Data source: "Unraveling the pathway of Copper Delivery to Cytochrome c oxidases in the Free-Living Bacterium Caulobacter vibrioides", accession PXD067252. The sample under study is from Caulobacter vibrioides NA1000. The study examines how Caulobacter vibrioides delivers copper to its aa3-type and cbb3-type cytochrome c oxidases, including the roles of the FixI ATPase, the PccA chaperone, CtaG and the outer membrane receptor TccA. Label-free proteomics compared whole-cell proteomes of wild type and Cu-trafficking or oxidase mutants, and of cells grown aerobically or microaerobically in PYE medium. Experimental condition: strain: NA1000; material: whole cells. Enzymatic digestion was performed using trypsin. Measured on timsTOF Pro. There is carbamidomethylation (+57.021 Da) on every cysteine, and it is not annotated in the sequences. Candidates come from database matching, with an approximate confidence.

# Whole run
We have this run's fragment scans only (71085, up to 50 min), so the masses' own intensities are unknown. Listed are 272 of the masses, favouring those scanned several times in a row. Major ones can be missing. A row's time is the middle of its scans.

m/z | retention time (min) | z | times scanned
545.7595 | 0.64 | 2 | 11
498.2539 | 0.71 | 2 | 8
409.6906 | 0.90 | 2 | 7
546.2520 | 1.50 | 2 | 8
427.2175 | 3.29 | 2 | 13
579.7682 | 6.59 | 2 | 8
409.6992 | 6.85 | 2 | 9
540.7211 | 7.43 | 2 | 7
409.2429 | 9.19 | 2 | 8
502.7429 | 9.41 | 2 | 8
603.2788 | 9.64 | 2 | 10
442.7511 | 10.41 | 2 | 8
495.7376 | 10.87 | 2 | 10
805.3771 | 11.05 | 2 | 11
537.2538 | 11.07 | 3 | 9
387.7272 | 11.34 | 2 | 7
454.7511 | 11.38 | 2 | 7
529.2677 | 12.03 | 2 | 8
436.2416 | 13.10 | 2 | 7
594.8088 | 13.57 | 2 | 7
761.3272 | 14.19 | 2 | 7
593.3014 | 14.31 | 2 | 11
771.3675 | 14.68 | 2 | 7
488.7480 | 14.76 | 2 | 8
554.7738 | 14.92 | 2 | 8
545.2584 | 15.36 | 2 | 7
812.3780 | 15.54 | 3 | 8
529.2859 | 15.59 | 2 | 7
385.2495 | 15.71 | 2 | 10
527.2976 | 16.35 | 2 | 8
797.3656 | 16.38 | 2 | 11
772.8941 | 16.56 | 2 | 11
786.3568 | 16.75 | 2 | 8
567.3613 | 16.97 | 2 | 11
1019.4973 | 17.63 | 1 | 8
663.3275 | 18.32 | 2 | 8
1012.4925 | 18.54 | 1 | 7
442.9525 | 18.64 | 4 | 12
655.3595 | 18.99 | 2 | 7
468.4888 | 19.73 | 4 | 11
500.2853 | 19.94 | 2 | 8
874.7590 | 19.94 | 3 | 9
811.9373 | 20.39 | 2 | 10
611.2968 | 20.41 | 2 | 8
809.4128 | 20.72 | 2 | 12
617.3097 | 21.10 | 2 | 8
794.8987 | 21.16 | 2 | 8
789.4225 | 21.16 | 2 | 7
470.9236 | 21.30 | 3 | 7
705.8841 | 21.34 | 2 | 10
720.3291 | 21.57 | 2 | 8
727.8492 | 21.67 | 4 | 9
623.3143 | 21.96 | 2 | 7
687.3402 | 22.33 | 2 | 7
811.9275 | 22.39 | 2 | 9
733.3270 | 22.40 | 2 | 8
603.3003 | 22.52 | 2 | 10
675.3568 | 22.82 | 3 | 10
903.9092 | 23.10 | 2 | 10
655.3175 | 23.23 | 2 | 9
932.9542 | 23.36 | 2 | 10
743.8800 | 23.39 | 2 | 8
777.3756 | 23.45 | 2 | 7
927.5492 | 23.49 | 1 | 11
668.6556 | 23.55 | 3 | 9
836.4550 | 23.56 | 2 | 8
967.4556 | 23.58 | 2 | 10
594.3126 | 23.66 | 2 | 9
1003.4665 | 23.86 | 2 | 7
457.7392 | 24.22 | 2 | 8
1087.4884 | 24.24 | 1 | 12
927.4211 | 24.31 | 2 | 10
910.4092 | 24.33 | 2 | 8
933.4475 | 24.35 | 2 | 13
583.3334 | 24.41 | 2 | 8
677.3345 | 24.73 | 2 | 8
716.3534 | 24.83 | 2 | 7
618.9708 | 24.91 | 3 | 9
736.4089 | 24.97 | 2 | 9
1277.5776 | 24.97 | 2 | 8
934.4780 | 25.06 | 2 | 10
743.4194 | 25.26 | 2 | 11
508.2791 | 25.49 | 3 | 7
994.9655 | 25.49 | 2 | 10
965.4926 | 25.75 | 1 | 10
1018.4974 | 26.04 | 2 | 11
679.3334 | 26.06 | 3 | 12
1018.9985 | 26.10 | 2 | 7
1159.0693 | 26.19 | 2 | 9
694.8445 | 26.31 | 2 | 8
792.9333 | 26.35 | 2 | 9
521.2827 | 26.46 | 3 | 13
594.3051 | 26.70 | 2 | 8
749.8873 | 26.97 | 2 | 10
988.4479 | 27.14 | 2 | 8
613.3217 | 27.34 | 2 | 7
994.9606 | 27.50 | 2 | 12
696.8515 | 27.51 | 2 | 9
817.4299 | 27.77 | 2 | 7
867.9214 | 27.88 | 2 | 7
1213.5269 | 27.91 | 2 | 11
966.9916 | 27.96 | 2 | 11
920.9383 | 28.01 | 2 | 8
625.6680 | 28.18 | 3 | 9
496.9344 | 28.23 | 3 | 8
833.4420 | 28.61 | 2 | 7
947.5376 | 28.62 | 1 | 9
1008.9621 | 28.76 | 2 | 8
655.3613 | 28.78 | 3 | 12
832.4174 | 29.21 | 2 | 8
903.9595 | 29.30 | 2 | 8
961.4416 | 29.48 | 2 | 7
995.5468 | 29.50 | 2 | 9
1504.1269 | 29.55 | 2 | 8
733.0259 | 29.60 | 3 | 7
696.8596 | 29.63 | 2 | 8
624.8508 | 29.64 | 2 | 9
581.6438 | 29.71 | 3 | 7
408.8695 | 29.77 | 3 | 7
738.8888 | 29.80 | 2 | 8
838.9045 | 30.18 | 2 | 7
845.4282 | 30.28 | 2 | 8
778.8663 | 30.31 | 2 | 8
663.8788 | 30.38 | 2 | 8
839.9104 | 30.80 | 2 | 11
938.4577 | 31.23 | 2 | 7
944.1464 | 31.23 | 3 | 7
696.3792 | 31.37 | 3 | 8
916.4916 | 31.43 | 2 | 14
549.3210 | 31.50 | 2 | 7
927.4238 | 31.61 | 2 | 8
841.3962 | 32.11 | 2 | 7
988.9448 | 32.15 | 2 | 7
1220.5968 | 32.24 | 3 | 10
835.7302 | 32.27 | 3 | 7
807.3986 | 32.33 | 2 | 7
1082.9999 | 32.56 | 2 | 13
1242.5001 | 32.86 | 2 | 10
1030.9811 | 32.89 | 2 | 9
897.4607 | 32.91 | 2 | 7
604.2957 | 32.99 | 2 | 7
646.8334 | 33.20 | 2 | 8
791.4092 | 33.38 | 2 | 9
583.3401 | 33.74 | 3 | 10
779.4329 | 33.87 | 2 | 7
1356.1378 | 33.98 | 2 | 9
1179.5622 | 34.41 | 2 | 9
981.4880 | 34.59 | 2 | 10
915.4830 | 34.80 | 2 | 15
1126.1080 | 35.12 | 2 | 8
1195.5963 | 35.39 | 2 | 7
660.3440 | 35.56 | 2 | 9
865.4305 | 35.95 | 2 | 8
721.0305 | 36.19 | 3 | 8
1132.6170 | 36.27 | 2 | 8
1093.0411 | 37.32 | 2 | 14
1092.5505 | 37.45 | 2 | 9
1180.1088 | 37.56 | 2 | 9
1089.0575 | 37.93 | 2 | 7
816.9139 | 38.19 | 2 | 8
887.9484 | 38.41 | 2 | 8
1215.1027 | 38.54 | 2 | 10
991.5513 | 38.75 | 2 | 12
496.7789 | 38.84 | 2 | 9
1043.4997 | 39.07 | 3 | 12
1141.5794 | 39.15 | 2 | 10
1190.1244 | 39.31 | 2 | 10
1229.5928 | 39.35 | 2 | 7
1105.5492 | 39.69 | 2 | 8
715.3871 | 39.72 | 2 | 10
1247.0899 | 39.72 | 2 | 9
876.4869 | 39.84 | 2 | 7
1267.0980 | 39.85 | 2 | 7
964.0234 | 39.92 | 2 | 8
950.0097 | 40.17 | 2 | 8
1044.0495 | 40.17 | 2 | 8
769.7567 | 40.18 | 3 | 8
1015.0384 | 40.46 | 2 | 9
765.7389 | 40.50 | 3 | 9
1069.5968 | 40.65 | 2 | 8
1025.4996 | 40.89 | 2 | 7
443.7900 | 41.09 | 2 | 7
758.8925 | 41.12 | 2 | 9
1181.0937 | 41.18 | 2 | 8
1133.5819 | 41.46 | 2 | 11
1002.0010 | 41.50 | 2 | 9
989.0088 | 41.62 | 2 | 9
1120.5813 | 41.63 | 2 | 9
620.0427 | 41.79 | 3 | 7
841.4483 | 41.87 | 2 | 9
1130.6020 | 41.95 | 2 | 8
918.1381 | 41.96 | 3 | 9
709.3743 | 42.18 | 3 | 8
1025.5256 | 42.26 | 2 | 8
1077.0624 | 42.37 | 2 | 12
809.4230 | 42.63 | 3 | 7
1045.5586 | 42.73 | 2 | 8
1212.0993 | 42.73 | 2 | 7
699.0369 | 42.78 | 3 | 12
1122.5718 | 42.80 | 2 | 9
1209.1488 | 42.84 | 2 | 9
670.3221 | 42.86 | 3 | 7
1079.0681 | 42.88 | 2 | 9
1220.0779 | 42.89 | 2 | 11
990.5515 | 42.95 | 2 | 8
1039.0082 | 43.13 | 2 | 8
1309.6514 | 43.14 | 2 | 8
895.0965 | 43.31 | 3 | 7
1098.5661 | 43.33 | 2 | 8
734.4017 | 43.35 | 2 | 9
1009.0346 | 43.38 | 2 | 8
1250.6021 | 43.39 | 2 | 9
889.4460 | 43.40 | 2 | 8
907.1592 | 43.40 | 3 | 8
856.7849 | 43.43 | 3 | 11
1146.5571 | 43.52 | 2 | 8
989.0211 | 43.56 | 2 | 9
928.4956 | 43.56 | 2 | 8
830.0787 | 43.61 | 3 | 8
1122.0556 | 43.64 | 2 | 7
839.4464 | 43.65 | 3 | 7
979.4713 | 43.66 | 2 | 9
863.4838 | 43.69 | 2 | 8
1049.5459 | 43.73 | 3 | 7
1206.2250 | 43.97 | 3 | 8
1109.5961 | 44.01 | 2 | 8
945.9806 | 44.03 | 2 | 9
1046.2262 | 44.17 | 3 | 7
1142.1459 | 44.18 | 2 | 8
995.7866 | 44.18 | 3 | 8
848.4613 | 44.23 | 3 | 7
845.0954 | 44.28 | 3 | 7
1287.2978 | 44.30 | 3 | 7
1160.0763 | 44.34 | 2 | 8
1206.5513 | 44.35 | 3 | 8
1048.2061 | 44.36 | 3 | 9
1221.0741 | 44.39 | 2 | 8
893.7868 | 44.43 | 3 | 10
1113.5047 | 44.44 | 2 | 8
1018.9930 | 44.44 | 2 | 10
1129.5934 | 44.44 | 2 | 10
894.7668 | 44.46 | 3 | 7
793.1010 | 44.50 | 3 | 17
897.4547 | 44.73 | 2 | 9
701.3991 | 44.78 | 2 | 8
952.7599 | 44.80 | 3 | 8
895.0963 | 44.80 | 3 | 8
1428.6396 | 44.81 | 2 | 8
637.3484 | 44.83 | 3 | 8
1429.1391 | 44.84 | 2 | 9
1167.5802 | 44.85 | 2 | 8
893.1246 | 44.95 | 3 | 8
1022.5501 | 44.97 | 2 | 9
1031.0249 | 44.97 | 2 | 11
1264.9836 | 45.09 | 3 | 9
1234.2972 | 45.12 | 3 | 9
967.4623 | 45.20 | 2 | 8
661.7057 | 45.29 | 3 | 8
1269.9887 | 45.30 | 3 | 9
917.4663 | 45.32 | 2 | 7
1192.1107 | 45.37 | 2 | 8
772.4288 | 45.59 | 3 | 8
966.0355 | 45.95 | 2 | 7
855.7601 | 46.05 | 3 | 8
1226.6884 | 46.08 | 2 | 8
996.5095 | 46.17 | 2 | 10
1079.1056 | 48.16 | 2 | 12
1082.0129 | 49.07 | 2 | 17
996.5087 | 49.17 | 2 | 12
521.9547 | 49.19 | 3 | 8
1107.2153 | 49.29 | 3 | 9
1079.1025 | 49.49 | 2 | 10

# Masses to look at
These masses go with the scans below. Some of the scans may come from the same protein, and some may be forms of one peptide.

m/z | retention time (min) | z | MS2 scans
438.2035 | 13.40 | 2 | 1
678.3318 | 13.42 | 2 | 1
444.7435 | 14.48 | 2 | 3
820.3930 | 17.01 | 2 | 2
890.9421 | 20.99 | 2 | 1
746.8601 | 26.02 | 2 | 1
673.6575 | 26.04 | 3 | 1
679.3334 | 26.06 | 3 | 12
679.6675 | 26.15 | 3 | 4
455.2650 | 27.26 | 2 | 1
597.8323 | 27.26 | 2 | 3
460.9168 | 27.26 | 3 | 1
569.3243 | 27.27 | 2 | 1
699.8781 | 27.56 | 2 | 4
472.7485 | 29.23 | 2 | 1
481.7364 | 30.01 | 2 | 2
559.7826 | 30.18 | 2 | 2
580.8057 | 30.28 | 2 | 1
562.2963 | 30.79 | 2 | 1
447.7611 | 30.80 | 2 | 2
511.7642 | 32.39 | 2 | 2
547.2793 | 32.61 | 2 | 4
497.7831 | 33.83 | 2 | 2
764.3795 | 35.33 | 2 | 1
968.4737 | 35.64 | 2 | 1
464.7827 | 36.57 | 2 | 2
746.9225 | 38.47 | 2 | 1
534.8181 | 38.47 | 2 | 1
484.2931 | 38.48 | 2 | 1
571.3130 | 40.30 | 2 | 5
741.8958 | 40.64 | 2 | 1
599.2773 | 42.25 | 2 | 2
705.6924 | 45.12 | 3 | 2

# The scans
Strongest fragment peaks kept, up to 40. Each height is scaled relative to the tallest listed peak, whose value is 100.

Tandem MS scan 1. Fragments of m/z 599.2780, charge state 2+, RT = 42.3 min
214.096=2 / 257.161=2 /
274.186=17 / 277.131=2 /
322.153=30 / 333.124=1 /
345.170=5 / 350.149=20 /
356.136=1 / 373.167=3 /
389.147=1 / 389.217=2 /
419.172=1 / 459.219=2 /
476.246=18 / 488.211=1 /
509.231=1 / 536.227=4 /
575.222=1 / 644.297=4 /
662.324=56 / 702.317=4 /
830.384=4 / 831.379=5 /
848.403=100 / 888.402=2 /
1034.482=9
Fragment ions: 274.186 y2; 389.217 y3; 476.246 y4; 662.324 y5; 848.403 y6; 1034.482 y7; 350.149 b2; 536.227 b3; 257.161 y2-NH3; 459.219 y4-NH3; 831.379 y6-NH3; 509.231 y7-NH3(2+); 322.153 a2; 345.170 internal WW-CO; 373.167 internal WW; 389.147 internal WSD; 488.211 internal WSDV; 575.222 internal WWSD
Interpretation: YWWWSDVR, 0.99
From: TonB-dependent outer membrane channel HutA (hutA, A0A0H3CA06)

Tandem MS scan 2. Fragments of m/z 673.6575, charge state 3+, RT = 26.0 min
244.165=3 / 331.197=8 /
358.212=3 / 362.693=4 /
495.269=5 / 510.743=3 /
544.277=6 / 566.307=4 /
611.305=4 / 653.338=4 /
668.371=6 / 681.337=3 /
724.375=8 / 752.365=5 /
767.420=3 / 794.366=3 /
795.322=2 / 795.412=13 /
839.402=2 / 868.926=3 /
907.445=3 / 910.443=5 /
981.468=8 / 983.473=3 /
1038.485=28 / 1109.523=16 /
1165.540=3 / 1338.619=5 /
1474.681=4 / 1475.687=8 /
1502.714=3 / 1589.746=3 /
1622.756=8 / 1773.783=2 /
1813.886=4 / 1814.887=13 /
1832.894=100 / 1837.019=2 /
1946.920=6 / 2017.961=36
Fragment ions: 244.165 y2; 331.197 y3; 668.371 y6; 1109.523 y11; 1338.619 y14; 1475.687 y15; 1622.756 y16; 1832.894 y18; 544.277 b5; 681.337 b6; 752.365 b7; 839.402 b8; 910.443 b9; 981.468 b10; 1038.485 b11; 1814.887 y18-H2O; 510.743 b11-H2O(2+); 653.338 a6; 724.375 a7; 358.212 internal PLF; 495.269 internal PLFH; 566.307 internal PLFHA
Interpretation: ADPLFHASAAGQ(-17.03)SDSHLSPK, 0.70
From: TonB-dependent outer membrane channel HutA (hutA, A0A0H3CA06), if the peptide is right

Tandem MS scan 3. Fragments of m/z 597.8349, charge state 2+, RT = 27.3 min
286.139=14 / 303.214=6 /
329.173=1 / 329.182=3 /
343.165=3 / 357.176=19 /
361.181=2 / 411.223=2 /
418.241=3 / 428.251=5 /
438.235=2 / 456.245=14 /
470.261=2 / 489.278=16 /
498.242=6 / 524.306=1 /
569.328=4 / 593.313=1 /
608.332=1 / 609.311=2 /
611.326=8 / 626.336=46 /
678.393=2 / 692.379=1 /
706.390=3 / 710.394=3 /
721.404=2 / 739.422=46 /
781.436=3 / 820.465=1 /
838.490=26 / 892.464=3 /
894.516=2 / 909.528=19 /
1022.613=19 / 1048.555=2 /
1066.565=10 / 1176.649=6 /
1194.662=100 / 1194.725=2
Fragment ions: 303.214 y2; 418.241 y3; 489.278 y4; 626.336 y5; 739.422 y6; 838.490 y7; 909.528 y8; 1022.613 y9; 286.139 b3; 357.176 b4; 456.245 b5; 569.328 b6; 706.390 b7; 1048.555 b10; 608.332 y5-H2O; 609.311 y5-NH3; 721.404 y6-H2O; 438.235 b5-H2O; 329.182 a4; 428.251 a5; 678.393 a7; 1194.662 p
Interpretation: GDLAVIHADRK, 0.99
From: TonB-dependent outer membrane channel HutA (hutA, A0A0H3CA06)

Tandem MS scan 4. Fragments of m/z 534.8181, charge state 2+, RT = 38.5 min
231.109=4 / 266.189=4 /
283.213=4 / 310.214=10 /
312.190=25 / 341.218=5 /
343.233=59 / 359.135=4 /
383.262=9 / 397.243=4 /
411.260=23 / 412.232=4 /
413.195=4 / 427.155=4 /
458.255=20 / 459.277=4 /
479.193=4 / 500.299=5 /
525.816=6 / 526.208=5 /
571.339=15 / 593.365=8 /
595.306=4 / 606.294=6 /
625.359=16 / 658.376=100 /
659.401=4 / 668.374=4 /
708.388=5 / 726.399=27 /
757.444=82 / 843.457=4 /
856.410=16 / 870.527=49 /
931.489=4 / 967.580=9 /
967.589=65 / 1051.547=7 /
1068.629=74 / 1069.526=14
Fragment ions: 343.233 y3; 458.255 y4; 571.339 y5; 658.376 y6; 757.444 y7; 870.527 y8; 967.580 y9; 312.190 b3; 411.260 b4; 726.399 b7; 593.365 b6-H2O; 708.388 b7-H2O; 383.262 a4; 525.816 p-H2O(2+); 1068.629 p; 310.214 internal PLV; 397.243 internal PLVS
Interpretation: TPLVSIDPVK, 0.99
From: TonB-dependent outer membrane channel HutA (hutA, A0A0H3CA06)

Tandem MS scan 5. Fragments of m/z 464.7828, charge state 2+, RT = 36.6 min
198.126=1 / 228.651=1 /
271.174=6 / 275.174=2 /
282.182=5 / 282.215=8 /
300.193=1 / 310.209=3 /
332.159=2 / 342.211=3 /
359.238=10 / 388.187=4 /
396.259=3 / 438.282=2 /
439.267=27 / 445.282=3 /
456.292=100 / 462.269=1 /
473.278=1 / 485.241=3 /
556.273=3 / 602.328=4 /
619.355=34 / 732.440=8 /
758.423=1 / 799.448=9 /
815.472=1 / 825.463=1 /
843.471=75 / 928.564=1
Fragment ions: 359.238 y3; 456.292 y4; 228.651 y4(2+); 619.355 y5; 732.440 y6; 815.472 y7; 310.209 b3; 473.278 b4; 271.174 y2-NH3; 342.211 y3-NH3; 438.282 y4-H2O; 439.267 y4-NH3; 602.328 y5-NH3; 282.215 a3; 445.282 a4; 928.564 p; 282.182 internal PAL; 332.159 internal YPA
Interpretation: LT(-18.01)LYPALR, 0.90
From: TonB-dependent outer membrane channel HutA (hutA, A0A0H3CA06)

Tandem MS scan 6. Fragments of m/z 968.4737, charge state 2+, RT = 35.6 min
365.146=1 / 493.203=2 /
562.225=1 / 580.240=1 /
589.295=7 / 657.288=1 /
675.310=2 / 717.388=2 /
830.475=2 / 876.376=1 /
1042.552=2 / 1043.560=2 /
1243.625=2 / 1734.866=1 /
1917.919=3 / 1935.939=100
Fragment ions: 589.295 y5; 717.388 y6; 830.475 y7; 1042.552 y9; 1243.625 y11; 1734.866 y15; 365.146 b3; 493.203 b4; 580.240 b5; 562.225 b5-H2O; 675.310 b6-H2O; 876.376 b8-H2O; 1935.939 p; 1043.560 y9 isotope
Interpretation: SNYQSISNPDLKPETSR, 0.99
From: TonB-dependent outer membrane channel HutA (hutA, A0A0H3CA06)

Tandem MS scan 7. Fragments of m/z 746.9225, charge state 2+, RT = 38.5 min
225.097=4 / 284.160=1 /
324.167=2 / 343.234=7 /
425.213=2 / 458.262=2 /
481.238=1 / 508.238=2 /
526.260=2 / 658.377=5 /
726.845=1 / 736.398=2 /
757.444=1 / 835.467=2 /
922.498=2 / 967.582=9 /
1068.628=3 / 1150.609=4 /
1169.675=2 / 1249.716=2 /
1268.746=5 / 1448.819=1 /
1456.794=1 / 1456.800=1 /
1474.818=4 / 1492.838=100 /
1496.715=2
Fragment ions: -
Interpretation: not identified

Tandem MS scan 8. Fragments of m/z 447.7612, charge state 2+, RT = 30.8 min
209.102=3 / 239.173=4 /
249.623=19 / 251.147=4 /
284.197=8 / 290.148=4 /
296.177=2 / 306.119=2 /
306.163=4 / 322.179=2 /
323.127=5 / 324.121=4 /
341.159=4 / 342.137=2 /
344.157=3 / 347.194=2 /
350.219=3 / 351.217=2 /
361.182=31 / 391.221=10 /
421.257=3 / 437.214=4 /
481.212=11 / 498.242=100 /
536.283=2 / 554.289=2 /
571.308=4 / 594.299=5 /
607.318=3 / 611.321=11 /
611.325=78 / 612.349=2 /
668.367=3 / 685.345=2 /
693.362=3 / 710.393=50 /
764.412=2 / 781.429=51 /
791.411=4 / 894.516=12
Fragment ions: 290.148 y2; 361.182 y3; 498.242 y4; 249.623 y4(2+); 611.325 y5; 306.163 y5(2+); 710.393 y6; 781.429 y7; 391.221 y7(2+); 284.197 b3; 344.157 y3-NH3; 481.212 y4-NH3; 594.299 y5-NH3; 693.362 y6-NH3; 764.412 y7-NH3; 894.516 p; 209.102 internal HA; 350.219 internal VIH; 421.257 internal AVIH; 437.214 internal IHAD
Interpretation: LAVIHADR, 0.99
From: TonB-dependent outer membrane channel HutA (hutA, A0A0H3CA06)

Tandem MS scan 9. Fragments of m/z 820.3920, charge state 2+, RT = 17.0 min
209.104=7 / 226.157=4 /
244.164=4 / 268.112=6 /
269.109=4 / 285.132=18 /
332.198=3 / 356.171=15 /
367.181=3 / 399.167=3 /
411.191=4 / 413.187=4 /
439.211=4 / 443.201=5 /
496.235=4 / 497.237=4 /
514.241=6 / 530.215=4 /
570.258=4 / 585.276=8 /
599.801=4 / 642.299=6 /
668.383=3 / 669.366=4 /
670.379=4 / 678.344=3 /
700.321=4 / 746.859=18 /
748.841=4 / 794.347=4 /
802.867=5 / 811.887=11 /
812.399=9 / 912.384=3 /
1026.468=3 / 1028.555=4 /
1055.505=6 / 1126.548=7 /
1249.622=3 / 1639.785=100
Fragment ions: 244.164 y2; 668.383 y6; 1055.505 y10; 1126.548 y11; 746.859 y15(2+); 285.132 b2; 356.171 b3; 443.201 b4; 514.241 b5; 585.276 b6; 642.299 b7; 496.235 b5-H2O; 811.887 p-NH3(2+); 1639.785 p
Interpretation: FHASAAGQSDSHLSPK, 0.99
From: TonB-dependent outer membrane channel HutA (hutA, A0A0H3CA06)

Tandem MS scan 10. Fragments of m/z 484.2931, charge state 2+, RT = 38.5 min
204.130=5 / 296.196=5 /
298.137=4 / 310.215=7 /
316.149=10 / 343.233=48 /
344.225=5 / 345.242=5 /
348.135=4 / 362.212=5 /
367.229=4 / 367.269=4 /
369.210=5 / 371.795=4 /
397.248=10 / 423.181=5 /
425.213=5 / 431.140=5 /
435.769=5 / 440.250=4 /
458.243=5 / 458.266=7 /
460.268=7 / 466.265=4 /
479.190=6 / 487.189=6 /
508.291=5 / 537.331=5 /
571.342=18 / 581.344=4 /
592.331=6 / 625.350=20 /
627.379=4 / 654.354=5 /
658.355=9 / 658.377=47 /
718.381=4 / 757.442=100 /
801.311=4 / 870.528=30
Relative to scan 4, this peptide measures about 101.05 Da lighter. Shared peaks include scan 4's y3, y4, y5, y6, y7 and y8. Moved by the same mass: scan 4's b4 to 310.215 (b3 here), b7 to 625.350 (b6 here).
Fragment ions: 343.233 y3; 458.266 y4; 571.342 y5; 658.377 y6; 757.442 y7; 870.528 y8; 435.769 y8(2+); 310.215 b3; 397.248 b4; 625.350 b6; 440.250 y4-H2O; 316.149 internal SID
Interpretation: PLVSIDPVK, 0.99
From: TonB-dependent outer membrane channel HutA (hutA, A0A0H3CA06)

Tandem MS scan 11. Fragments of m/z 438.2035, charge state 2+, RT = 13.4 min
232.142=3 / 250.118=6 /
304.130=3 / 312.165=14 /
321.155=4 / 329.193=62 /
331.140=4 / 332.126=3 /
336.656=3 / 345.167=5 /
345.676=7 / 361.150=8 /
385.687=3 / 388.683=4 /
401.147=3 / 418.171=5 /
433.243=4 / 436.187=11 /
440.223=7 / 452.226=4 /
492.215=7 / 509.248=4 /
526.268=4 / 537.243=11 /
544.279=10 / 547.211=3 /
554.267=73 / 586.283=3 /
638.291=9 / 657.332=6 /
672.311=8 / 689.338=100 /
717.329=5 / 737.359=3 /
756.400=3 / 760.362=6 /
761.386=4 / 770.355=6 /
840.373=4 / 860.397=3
Fragment ions: 232.142 y2; 329.193 y3; 526.268 y5; 689.338 y6; 345.167 y6(2+); 760.362 y7; 547.211 b5; 312.165 y3-NH3; 440.223 y4-NH3; 509.248 y5-NH3; 672.311 y6-NH3; 336.656 y6-NH3(2+); 332.126 b3-H2O; 401.147 b4-H2O; 304.130 internal AYS(-18.01); 361.150 internal YS(-18.01)Q
Interpretation: DAYS(-18.01)QPGR, 0.85
From: TonB-dependent outer membrane channel HutA (hutA, A0A0H3CA06)

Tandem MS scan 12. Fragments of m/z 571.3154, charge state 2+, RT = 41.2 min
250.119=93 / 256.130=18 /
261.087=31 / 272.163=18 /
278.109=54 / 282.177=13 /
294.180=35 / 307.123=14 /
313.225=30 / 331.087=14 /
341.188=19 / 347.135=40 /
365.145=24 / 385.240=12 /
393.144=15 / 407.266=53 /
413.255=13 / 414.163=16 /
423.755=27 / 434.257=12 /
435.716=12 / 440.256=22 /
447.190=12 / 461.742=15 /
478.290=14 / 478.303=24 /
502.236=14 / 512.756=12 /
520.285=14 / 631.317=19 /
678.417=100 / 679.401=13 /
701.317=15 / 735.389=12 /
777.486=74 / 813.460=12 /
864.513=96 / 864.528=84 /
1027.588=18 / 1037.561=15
Fragment ions: 294.180 y2; 407.266 y3; 478.303 y4; 678.417 y6; 777.486 y7; 864.513 y8; 1027.588 y9; 278.109 b2; 365.145 b3; 423.755 y8-H2O(2+); 261.087 b2-NH3; 347.135 b3-H2O; 447.190 b4-NH3; 250.119 a2; 313.225 internal ALK
Interpretation: NYSVSLALKF, 0.99
From: TonB-dependent outer membrane channel HutA (hutA, A0A0H3CA06)

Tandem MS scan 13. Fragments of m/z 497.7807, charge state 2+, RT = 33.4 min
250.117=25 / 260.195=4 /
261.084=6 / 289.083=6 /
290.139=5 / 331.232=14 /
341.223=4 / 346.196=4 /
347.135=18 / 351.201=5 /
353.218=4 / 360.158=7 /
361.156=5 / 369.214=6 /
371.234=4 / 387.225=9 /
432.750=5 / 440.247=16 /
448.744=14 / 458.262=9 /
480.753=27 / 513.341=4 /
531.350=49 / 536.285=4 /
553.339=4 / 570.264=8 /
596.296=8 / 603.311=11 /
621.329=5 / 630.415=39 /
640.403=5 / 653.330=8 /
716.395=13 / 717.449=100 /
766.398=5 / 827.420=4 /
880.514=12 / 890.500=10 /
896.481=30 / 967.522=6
Against scan 12, the neutral mass is about 147.07 Da lighter. Shifted by that mass: that scan's y3 to 260.195 (y2 here), y4 to 331.232 (y3 here), y6 to 531.350 (y5 here), y7 to 630.415 (y6 here), y8 to 717.449 (y7 here).
Fragment ions: 260.195 y2; 331.232 y3; 531.350 y5; 630.415 y6; 717.449 y7; 880.514 y8; 513.341 y5-H2O; 261.084 b2-NH3; 347.135 b3-H2O; 250.117 a2; 387.225 internal SVSL
Interpretation: NYSVSLALK, 0.99
From: TonB-dependent outer membrane channel HutA (hutA, A0A0H3CA06)

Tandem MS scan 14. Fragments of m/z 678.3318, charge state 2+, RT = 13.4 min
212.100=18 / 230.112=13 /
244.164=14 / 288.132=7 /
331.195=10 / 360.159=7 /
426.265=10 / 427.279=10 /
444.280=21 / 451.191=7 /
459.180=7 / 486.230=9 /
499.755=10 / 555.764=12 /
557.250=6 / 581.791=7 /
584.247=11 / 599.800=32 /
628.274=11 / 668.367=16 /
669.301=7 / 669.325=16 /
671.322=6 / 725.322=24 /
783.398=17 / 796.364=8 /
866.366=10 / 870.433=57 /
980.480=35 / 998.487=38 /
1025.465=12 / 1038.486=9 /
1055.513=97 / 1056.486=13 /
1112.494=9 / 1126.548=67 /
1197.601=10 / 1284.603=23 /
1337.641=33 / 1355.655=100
Relative to scan 9, this peptide measures about 284.12 Da lighter. Recurring here: scan 9's y2, y6, y10 and y11.
Fragment ions: 244.164 y2; 331.195 y3; 444.280 y4; 668.367 y6; 783.398 y7; 870.433 y8; 998.487 y9; 499.755 y9(2+); 1055.513 y10; 1126.548 y11; 1197.601 y12; 1284.603 y13; 230.112 b3; 486.230 b6; 1025.465 b11; 1112.494 b12; 426.265 y4-H2O; 980.480 y9-H2O; 1038.486 y10-NH3; 212.100 b3-H2O; 669.325 p-H2O(2+); 1355.655 p
Interpretation: ASAAGQSDSHLSPK, 0.99
From: TonB-dependent outer membrane channel HutA (hutA, A0A0H3CA06)

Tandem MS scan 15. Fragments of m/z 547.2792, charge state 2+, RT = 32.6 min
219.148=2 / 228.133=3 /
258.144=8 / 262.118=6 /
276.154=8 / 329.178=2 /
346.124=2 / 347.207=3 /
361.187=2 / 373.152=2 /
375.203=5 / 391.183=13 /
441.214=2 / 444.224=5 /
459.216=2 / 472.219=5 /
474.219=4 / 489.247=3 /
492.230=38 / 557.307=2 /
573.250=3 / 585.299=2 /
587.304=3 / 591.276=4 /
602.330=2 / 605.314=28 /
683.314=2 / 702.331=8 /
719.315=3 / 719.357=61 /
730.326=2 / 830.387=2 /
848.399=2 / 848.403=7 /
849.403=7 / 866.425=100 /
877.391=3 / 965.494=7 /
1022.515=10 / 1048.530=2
Fragment ions: 276.154 y2; 391.183 y3; 492.230 y4; 605.314 y5; 719.357 y6; 866.425 y7; 965.494 y8; 1022.515 y9; 228.133 b3; 375.203 b4; 489.247 b5; 602.330 b6; 258.144 y2-H2O; 474.219 y4-H2O; 587.304 y5-H2O; 702.331 y6-NH3; 849.403 y7-NH3; 472.219 b5-NH3; 585.299 b6-NH3; 347.207 a4; 262.118 internal FN; 346.124 internal TDE; 361.187 internal VFN
Interpretation: AGVFNLTDEK, 0.99
From: TonB-dependent outer membrane channel HutA (hutA, A0A0H3CA06)

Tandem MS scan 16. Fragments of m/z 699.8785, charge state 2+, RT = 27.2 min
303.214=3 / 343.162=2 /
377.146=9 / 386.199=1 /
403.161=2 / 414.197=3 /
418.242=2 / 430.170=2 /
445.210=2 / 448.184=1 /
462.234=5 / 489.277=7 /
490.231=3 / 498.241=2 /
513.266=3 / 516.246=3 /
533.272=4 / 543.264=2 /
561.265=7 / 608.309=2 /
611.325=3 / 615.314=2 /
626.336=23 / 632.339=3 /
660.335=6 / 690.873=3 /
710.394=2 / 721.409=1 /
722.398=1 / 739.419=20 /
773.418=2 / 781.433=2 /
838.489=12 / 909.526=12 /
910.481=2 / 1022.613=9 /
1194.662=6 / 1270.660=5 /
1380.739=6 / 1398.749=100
Compared with scan 3, this peptide measures about 204.09 Da heavier. The peaks in common include scan 3's y2, y3, y4, y5, y6, y7, y8 and y9. Shifted by that mass: that scan's b3 to 490.231 (b5 here), b4 to 561.265 (b6 here), b5 to 660.335 (b7 here), b6 to 773.418 (b8 here), b7 to 910.481 (b9 here).
Fragment ions: 303.214 y2; 418.242 y3; 489.277 y4; 626.336 y5; 739.419 y6; 838.489 y7; 909.526 y8; 1022.613 y9; 1194.662 y11; 377.146 b4; 490.231 b5; 561.265 b6; 660.335 b7; 773.418 b8; 910.481 b9; 721.409 y6-H2O; 722.398 y6-NH3; 462.234 a5; 533.272 a6; 632.339 a7; 690.873 p-H2O(2+); 1398.749 p; 343.162 internal GGDL
Interpretation: FGGDLAVIHADRK, 0.99
From: TonB-dependent outer membrane channel HutA (hutA, A0A0H3CA06)

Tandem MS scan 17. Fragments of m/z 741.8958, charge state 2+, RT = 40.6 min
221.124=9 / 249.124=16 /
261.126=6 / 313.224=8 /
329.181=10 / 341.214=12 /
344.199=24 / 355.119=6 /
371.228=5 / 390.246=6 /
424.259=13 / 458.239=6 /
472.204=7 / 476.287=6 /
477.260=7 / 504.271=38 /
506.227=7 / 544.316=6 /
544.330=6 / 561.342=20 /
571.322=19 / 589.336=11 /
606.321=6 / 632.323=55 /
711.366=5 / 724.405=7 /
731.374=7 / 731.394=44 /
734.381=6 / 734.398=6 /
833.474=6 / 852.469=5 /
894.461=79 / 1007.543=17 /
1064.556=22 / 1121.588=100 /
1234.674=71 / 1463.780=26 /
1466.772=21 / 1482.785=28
Fragment ions: 504.271 y4; 632.323 y5; 731.394 y6; 894.461 y7; 1007.543 y8; 1064.556 y9; 1121.588 y10; 1234.674 y11; 249.124 b2; 589.336 b6; 371.228 y3-H2O; 344.199 b3-H2O; 458.239 b5-H2O; 571.322 b6-H2O; 734.381 b7-H2O; 561.342 a6; 1482.785 p; 329.181 internal TLGG; 472.204 internal VQDE; 506.227 internal YVQD
Interpretation: FTLGGLYVQDEIK, 0.99
From: TonB-dependent outer membrane channel HutA (hutA, A0A0H3CA06)

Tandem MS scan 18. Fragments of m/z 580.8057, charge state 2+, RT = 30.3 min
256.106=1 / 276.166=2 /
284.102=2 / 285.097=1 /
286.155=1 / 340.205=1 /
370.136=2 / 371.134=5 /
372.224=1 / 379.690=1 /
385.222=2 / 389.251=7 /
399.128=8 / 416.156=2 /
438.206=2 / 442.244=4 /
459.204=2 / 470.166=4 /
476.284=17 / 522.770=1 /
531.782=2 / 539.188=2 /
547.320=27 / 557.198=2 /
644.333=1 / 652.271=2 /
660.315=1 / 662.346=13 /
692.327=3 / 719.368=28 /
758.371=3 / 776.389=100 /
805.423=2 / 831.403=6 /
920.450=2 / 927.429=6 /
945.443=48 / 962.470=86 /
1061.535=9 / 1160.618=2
Fragment ions: 276.166 y2; 389.251 y3; 476.284 y4; 547.320 y5; 662.346 y6; 719.368 y7; 776.389 y8; 962.470 y9; 1061.535 y10; 385.222 b3; 442.244 b4; 372.224 y3-NH3; 644.333 y6-H2O; 758.371 y8-H2O; 379.690 y8-H2O(2+); 945.443 y9-NH3; 286.155 internal VW; 416.156 internal WGGD
Interpretation: VVWGGDASITR, 0.99
From: TonB-dependent outer membrane channel HutA (hutA, A0A0H3CA06)

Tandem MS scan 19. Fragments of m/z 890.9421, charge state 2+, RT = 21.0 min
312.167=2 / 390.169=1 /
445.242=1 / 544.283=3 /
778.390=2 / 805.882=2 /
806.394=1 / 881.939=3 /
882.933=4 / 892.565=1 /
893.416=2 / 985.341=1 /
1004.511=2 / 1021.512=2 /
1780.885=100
Fragment ions: 544.283 y5; 778.390 y7; 893.416 y8; 1021.512 y9; 312.167 y3-NH3; 881.939 p-H2O(2+); 1780.885 p
Interpretation: GLSNTSTVKDAYSQPGR, 0.90
From: TonB-dependent outer membrane channel HutA (hutA, A0A0H3CA06)

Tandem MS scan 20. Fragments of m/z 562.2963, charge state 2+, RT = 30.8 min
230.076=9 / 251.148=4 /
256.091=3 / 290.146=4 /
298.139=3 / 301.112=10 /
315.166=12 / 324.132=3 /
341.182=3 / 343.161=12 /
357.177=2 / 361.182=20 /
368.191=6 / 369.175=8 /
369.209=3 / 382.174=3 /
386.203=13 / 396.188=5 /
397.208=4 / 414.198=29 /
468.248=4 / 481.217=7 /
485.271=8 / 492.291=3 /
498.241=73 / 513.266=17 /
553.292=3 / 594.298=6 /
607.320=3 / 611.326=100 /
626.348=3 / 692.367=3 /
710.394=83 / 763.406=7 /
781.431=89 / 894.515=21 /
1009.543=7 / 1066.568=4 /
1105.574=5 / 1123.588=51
Relative to scan 8, this peptide measures about 229.07 Da heavier. Recurring here: that scan's y2, y3, y4, y5, y6 and y7. Moved by the same mass: that scan's b3 to 513.266 (b6 here).
Fragment ions: 290.146 y2; 361.182 y3; 498.241 y4; 611.326 y5; 710.394 y6; 781.431 y7; 894.515 y8; 1009.543 y9; 1066.568 y10; 230.076 b3; 343.161 b4; 414.198 b5; 513.266 b6; 626.348 b7; 763.406 b8; 481.217 y4-NH3; 594.298 y5-NH3; 396.188 b5-H2O; 315.166 a4; 386.203 a5; 485.271 a6; 553.292 p-H2O(2+); 1123.588 p; 251.148 internal IH; 324.132 internal HAD; 357.177 internal GDLA
Interpretation: GGDLAVIHADR, 0.99
From: TonB-dependent outer membrane channel HutA (hutA, A0A0H3CA06)

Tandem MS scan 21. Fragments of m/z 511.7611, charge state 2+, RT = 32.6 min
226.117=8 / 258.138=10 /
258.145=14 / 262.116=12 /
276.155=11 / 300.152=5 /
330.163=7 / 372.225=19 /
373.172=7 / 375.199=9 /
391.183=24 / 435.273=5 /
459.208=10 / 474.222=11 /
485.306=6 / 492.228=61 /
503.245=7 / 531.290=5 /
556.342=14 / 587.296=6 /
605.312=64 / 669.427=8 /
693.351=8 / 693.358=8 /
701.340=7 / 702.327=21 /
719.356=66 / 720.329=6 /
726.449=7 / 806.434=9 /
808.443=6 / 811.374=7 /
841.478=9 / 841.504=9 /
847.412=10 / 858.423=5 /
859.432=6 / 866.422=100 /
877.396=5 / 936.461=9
Relative to scan 15, the neutral mass is about 71.04 Da lighter. Recurring here: that scan's y2, y3, y4, y5, y6 and y7. Moved by the same mass: that scan's b6 to 531.290 (b5 here).
Fragment ions: 276.155 y2; 391.183 y3; 492.228 y4; 605.312 y5; 719.356 y6; 866.422 y7; 531.290 b5; 258.145 y2-H2O; 373.172 y3-H2O; 474.222 y4-H2O; 587.296 y5-H2O; 701.340 y6-H2O; 702.327 y6-NH3; 503.245 p-NH3(2+); 262.116 internal FN; 330.163 internal LTD; 375.199 internal FNL; 459.208 internal LTDE
Interpretation: GVFNLTDEK, 0.99
From: TonB-dependent outer membrane channel HutA (hutA, A0A0H3CA06)

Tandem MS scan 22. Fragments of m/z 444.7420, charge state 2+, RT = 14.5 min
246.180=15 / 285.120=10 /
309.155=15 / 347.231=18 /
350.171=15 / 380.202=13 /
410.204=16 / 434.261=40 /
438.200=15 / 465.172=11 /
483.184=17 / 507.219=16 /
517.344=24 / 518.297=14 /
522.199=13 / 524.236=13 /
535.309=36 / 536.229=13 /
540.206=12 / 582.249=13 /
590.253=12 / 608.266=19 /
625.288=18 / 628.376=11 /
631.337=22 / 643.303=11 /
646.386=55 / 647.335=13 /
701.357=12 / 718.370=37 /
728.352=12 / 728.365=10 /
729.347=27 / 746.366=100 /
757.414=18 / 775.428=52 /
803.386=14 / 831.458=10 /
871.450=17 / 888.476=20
Fragment ions: 246.180 y2; 347.231 y3; 434.261 y4; 535.309 y5; 718.370 y7; 831.458 y8; 643.303 b7; 631.337 y6-H2O; 438.200 b5-NH3; 625.288 b7-H2O; 888.476 p; 285.120 internal S(-18.01)NT
Interpretation: GLS(-18.01)NTSTVK, 0.65; else GLSNT(-18.01)STVK, 0.10
From: TonB-dependent outer membrane channel HutA (hutA, A0A0H3CA06), if the peptide is right

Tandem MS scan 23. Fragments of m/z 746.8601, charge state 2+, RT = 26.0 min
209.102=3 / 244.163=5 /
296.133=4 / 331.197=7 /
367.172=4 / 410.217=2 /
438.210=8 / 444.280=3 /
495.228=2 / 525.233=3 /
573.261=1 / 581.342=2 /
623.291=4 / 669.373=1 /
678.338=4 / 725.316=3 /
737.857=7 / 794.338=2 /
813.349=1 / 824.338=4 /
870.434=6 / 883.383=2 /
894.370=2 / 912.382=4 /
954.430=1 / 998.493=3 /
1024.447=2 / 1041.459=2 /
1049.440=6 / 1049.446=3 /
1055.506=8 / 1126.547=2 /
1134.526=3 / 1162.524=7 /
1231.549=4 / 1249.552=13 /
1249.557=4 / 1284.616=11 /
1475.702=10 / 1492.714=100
Compared with scan 14, this peptide measures about 137.06 Da heavier. The peaks in common include that scan's y2, y3, y4, y8, y9, y10, y11 and y13. Moved by the same mass: scan 14's b3 to 367.172 (b4 here), b6 to 623.291 (b7 here), b11 to 1162.524 (b12 here), b12 to 1249.557 (b13 here).
Fragment ions: 244.163 y2; 331.197 y3; 444.280 y4; 581.342 y5; 870.434 y8; 998.493 y9; 1055.506 y10; 1126.547 y11; 1284.616 y13; 678.338 y14(2+); 209.102 b2; 296.133 b3; 367.172 b4; 438.210 b5; 495.228 b6; 623.291 b7; 912.382 b10; 1049.440 b11; 1162.524 b12; 1249.557 b13; 894.370 b10-H2O; 573.261 b12-NH3(2+); 1231.549 b13-H2O; 410.217 a5; 1134.526 a12; 737.857 p-H2O(2+); 1492.714 p
Interpretation: HASAAGQSDSHLSPK, 0.99
From: TonB-dependent outer membrane channel HutA (hutA, A0A0H3CA06)

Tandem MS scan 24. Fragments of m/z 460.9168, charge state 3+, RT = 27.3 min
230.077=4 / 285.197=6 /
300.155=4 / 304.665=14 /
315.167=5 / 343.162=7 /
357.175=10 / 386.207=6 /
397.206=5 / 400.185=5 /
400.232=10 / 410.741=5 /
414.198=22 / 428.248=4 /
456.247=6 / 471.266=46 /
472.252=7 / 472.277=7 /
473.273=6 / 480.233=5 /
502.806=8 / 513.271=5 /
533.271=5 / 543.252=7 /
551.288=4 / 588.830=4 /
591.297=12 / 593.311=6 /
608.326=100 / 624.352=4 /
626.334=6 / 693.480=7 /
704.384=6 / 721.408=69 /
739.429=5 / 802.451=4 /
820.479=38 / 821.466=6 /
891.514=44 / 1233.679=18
Fragment ions: -
Interpretation: unknown

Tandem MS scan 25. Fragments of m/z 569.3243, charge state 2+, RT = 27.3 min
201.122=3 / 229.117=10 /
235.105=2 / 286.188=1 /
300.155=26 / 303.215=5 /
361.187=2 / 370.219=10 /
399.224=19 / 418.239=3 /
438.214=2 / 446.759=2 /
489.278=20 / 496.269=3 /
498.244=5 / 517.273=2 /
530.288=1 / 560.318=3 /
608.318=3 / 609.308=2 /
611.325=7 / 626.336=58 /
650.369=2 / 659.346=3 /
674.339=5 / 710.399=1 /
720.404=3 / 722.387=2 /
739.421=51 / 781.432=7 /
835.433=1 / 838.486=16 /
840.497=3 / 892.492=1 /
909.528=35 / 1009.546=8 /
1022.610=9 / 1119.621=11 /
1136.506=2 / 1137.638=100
Relative to scan 3, the neutral mass is about 57.02 Da lighter. Shared peaks include scan 3's y2, y3, y4, y5, y6, y7, y8 and y9. Moved by the same mass: that scan's b3 to 229.117 (b2 here), b4 to 300.155 (b3 here), b5 to 399.224 (b4 here).
Fragment ions: 303.215 y2; 418.239 y3; 489.278 y4; 626.336 y5; 739.421 y6; 838.486 y7; 909.528 y8; 1022.610 y9; 229.117 b2; 300.155 b3; 399.224 b4; 720.404 b7; 835.433 b8; 496.269 b9(2+); 286.188 y2-NH3; 609.308 y5-NH3; 722.387 y6-NH3; 892.492 y8-NH3; 201.122 a2; 560.318 p-H2O(2+); 1137.638 p
Interpretation: DLAVIHADRK, 0.99
From: TonB-dependent outer membrane channel HutA (hutA, A0A0H3CA06)

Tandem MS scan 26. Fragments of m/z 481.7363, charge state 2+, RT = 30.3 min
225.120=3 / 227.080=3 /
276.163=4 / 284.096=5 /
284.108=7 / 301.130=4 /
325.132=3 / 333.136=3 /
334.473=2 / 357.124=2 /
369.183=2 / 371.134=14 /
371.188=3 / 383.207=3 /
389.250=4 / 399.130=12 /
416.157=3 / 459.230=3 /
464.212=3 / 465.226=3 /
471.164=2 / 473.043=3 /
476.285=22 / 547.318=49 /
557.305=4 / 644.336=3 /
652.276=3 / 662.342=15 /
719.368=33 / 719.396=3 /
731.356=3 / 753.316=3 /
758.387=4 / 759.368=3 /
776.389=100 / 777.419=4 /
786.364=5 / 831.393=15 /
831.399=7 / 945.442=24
Against scan 18, the neutral mass is about 198.14 Da lighter. Recurring here: that scan's y2, y3, y4, y5, y6, y7 and y8.
Fragment ions: 276.163 y2; 389.250 y3; 476.285 y4; 547.318 y5; 662.342 y6; 719.368 y7; 776.389 y8; 301.130 b3; 416.157 b4; 644.336 y6-H2O; 758.387 y8-H2O; 759.368 y8-NH3
Interpretation: WGGDASITR, 0.99
From: TonB-dependent outer membrane channel HutA (hutA, A0A0H3CA06)

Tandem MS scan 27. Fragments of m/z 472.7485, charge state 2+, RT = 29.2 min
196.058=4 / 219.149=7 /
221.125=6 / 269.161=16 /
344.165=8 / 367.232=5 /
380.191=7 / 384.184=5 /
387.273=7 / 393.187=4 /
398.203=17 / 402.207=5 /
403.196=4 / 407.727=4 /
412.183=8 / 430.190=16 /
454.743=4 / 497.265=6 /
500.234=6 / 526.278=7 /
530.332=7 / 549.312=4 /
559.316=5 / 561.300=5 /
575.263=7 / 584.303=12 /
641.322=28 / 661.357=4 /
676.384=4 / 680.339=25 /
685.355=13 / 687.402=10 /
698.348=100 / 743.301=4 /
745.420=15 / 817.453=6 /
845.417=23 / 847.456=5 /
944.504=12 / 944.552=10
Fragment ions: 269.161 y2; 398.203 y3; 497.265 y4; 584.303 y5; 641.322 y6; 698.348 y7; 845.417 y8; 380.191 y3-H2O; 680.339 y7-H2O; 219.149 a2
Interpretation: VFGGSVELH, 0.90
From: TonB-dependent outer membrane channel HutA (hutA, A0A0H3CA06)

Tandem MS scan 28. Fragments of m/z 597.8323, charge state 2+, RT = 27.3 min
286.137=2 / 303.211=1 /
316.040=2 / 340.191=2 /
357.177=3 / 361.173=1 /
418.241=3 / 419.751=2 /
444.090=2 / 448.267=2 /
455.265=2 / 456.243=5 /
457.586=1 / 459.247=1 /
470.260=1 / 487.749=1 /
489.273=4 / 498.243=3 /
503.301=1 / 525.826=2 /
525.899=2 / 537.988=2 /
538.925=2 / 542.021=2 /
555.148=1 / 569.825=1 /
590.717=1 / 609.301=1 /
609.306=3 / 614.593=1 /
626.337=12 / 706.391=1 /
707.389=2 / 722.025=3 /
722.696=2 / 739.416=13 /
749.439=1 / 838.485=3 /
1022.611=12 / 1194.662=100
The same precursor as scan 3 and at about the same time. The peaks in common include scan 3's b7, y2, y3, y4, y5, y6, y7 and y9.
Fragment ions: 303.211 y2; 418.241 y3; 489.273 y4; 626.337 y5; 739.416 y6; 838.485 y7; 419.751 y7(2+); 455.265 y8(2+); 1022.611 y9; 286.137 b3; 357.177 b4; 456.243 b5; 706.391 b7; 609.306 y5-NH3; 503.301 y9-NH3(2+); 1194.662 p
Interpretation: GDLAVIHADRK, 0.99
From: TonB-dependent outer membrane channel HutA (hutA, A0A0H3CA06)

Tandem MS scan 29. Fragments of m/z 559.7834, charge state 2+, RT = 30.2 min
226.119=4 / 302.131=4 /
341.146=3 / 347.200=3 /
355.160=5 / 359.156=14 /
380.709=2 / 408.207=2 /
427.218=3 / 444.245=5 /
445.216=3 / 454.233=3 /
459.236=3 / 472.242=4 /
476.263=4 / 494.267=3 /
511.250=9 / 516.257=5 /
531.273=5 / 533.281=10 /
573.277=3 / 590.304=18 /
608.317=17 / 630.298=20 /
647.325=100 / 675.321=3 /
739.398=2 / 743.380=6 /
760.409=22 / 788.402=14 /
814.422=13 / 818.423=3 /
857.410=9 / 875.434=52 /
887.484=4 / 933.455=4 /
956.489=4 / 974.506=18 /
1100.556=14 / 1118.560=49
Fragment ions: -
Interpretation: not identified

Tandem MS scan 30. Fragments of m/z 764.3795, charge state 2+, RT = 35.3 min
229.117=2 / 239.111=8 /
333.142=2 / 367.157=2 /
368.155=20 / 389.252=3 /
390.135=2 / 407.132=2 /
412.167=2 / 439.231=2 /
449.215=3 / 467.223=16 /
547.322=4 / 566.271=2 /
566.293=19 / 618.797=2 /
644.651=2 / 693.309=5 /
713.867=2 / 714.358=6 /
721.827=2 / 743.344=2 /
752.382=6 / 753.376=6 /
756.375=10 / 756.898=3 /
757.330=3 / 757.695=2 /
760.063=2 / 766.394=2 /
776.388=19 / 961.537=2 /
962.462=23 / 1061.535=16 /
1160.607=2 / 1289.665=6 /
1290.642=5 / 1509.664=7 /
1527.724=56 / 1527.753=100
Relative to scan 18, the neutral mass is about 367.15 Da heavier. Recurring here: scan 18's y3, y5, y8, y9 and y10. Shifted by that mass: scan 18's b3 to 752.382 (b6 here).
Fragment ions: 389.252 y3; 547.322 y5; 776.388 y8; 962.462 y9; 1061.535 y10; 1160.607 y11; 1289.665 y12; 713.867 y13(2+); 239.111 b2; 368.155 b3; 467.223 b4; 566.293 b5; 752.382 b6; 449.215 b4-H2O; 439.231 a4; 1527.753 p
Interpretation: THEVVWGGDASITR, 0.99
From: TonB-dependent outer membrane channel HutA (hutA, A0A0H3CA06)

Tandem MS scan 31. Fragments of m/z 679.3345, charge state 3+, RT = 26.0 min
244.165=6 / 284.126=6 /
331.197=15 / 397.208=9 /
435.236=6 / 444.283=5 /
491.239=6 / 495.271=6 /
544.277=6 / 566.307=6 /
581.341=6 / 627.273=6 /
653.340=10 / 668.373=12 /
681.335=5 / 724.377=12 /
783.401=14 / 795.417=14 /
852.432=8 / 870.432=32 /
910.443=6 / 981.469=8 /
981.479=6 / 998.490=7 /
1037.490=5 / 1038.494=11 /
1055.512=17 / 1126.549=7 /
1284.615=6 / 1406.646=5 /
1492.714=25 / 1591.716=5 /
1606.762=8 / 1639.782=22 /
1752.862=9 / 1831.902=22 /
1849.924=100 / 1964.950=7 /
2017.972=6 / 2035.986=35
Against scan 9, the neutral mass is about 396.21 Da heavier. The peaks in common include that scan's y2, y6, y10 and y11. Moved by the same mass: scan 9's b2 to 681.335 (b6 here), b5 to 910.443 (b9 here), b6 to 981.479 (b10 here), b7 to 1038.494 (b11 here).
Fragment ions: 244.165 y2; 331.197 y3; 444.283 y4; 581.341 y5; 668.373 y6; 783.401 y7; 870.432 y8; 998.490 y9; 1055.512 y10; 1126.549 y11; 1284.615 y13; 1492.714 y15; 1639.782 y16; 1752.862 y17; 1849.924 y18; 1964.950 y19; 284.126 b3; 397.208 b4; 544.277 b5; 681.335 b6; 910.443 b9; 981.479 b10; 491.239 b10(2+); 1038.494 b11; 981.469 y9-NH3; 1831.902 y18-H2O; 653.340 a6; 2035.986 p; 435.236 internal HLSP; 495.271 internal PLFH; 566.307 internal PLFHA
Interpretation: ADPLFHASAAGQSDSHLSPK, 0.99
From: TonB-dependent outer membrane channel HutA (hutA, A0A0H3CA06)

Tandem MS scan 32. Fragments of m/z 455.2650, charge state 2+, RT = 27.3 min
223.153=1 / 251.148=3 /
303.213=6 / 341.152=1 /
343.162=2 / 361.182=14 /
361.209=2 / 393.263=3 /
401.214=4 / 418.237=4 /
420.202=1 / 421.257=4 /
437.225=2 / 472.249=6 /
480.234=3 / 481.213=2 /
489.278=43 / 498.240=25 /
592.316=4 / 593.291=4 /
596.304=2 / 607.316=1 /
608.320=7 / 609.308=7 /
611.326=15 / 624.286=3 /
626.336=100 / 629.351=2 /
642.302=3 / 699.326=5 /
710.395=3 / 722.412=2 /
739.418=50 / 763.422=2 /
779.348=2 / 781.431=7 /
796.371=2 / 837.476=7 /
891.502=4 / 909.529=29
Against scan 25, this peptide measures about 228.12 Da lighter. Recurring here: scan 25's y2, y3, y4, y5 and y6. Shifted by that mass: scan 25's b8 to 607.316 (b6 here).
Fragment ions: 303.213 y2; 418.237 y3; 489.278 y4; 626.336 y5; 739.418 y6; 421.257 b4; 607.316 b6; 763.422 b7; 401.214 y3-NH3; 472.249 y4-NH3; 608.320 y5-H2O; 609.308 y5-NH3; 361.209 y6-H2O(2+); 393.263 a4; 909.529 p; 223.153 internal IH-CO; 251.148 internal IH; 480.234 internal HADR
Interpretation: AVIHADRK, 0.99
From: TonB-dependent outer membrane channel HutA (hutA, A0A0H3CA06)

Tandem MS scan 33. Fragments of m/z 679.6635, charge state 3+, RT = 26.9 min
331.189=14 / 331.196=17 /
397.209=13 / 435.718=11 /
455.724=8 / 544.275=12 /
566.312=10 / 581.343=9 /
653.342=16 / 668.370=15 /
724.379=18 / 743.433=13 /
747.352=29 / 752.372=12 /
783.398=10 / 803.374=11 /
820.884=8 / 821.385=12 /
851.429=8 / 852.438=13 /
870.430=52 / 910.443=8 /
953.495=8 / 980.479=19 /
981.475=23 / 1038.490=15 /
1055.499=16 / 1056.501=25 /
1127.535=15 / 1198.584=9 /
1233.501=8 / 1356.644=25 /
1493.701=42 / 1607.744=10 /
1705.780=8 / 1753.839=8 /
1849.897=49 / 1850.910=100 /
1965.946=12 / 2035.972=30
Compared with scan 31, the neutral mass is about 0.99 Da heavier. The peaks in common include scan 31's b9, b10, b11, y3, y5, y6, y7 and y8. Moved by the same mass: scan 31's y10 to 1056.501, y11 to 1127.535, y15 to 1493.701, y17 to 1753.839, y18 to 1850.910.
Fragment ions: 331.196 y3; 581.343 y5; 668.370 y6; 783.398 y7; 870.430 y8; 435.718 y8(2+); 1056.501 y10; 1127.535 y11; 1198.584 y12; 1356.644 y14; 1493.701 y15; 747.352 y15(2+); 820.884 y16(2+); 1753.839 y17; 1850.910 y18; 1965.946 y19; 397.209 b4; 544.275 b5; 752.372 b7; 910.443 b9; 455.724 b9(2+); 981.475 b10; 1038.490 b11; 821.385 b8-H2O; 724.379 a7; 566.312 internal PLFHA; 653.342 internal PLFHAS
Interpretation: ADPLFHASAAGQ(+0.98)SDSHLSPK, 0.95
From: TonB-dependent outer membrane channel HutA (hutA, A0A0H3CA06)

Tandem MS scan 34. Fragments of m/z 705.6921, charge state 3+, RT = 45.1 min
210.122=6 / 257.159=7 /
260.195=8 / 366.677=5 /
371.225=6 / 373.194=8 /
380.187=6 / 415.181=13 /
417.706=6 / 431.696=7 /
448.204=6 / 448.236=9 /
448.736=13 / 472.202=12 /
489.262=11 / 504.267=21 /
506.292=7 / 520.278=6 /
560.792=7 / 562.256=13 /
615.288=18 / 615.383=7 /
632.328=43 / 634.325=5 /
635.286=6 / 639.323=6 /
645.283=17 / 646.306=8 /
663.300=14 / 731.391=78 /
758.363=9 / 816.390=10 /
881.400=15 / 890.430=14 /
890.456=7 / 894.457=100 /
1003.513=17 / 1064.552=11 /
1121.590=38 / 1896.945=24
Against scan 17, this peptide measures about 632.28 Da heavier. The peaks in common include that scan's y4, y5, y6, y7, y9 and y10. Moved by the same mass: that scan's b2 to 881.400 (b8 here).
Fragment ions: 260.195 y2; 504.267 y4; 632.328 y5; 731.391 y6; 894.457 y7; 1064.552 y9; 1121.590 y10; 1896.945 y17; 881.400 b8; 371.225 y3-H2O; 615.288 b6-H2O; 415.181 internal PTTD; 472.202 internal VQDE; 663.300 internal PTTDFT
Interpretation: AFPTTDFTLGGLYVQDEIK, 0.99
From: TonB-dependent outer membrane channel HutA (hutA, A0A0H3CA06)

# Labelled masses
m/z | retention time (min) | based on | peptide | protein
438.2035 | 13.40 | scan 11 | DAYS(-18.01)QPGR | hutA
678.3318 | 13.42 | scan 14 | ASAAGQSDSHLSPK | hutA
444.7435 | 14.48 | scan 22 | GLS(-18.01)NTSTVK (uncertain) | hutA, if the peptide is right
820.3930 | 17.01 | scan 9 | FHASAAGQSDSHLSPK | hutA
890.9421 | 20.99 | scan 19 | GLSNTSTVKDAYSQPGR | hutA
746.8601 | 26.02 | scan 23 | HASAAGQSDSHLSPK | hutA
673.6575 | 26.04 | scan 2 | ADPLFHASAAGQ(-17.03)SDSHLSPK (uncertain) | hutA, if the peptide is right
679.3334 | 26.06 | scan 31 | ADPLFHASAAGQSDSHLSPK | hutA
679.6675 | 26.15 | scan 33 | ADPLFHASAAGQ(+0.98)SDSHLSPK | hutA
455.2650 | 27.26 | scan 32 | AVIHADRK | hutA
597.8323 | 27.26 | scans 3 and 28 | GDLAVIHADRK | hutA
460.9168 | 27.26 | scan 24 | unknown | -
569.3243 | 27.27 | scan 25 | DLAVIHADRK | hutA
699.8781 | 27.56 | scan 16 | FGGDLAVIHADRK | hutA
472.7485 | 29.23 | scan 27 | VFGGSVELH | hutA
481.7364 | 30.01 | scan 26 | WGGDASITR | hutA
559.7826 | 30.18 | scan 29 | unknown | -
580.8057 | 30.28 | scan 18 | VVWGGDASITR | hutA
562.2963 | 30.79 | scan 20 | GGDLAVIHADR | hutA
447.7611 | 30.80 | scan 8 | LAVIHADR | hutA
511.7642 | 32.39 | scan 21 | GVFNLTDEK | hutA
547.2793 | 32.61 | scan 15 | AGVFNLTDEK | hutA
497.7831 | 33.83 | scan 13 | NYSVSLALK | hutA
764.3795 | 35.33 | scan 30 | THEVVWGGDASITR | hutA
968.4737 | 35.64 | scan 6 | SNYQSISNPDLKPETSR | hutA
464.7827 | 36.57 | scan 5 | LT(-18.01)LYPALR | hutA
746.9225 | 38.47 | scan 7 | unknown | -
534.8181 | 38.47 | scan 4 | TPLVSIDPVK | hutA
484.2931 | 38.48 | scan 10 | PLVSIDPVK | hutA
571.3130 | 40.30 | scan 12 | NYSVSLALKF | hutA
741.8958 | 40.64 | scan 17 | FTLGGLYVQDEIK | hutA
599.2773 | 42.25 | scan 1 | YWWWSDVR | hutA
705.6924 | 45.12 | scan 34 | AFPTTDFTLGGLYVQDEIK | hutA

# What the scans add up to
- Scans 1, 3, 4, 5, 6, 8, 9, 10, 11, 12, 13, 14, 15, 16, 17, 18, 19, 20, 21, 23, 25, 26, 27, 28, 30, 31, 32, 33 and 34: 27 peptides of TonB-dependent outer membrane channel HutA (hutA, A0A0H3CA06). These scans cover residues 364-372, 381-394, 414-432, 436-443, 453-472, 510-526, 616-625, 639-651 and 689-733 of its 733 residues. Scans 2 and 22 may belong here too.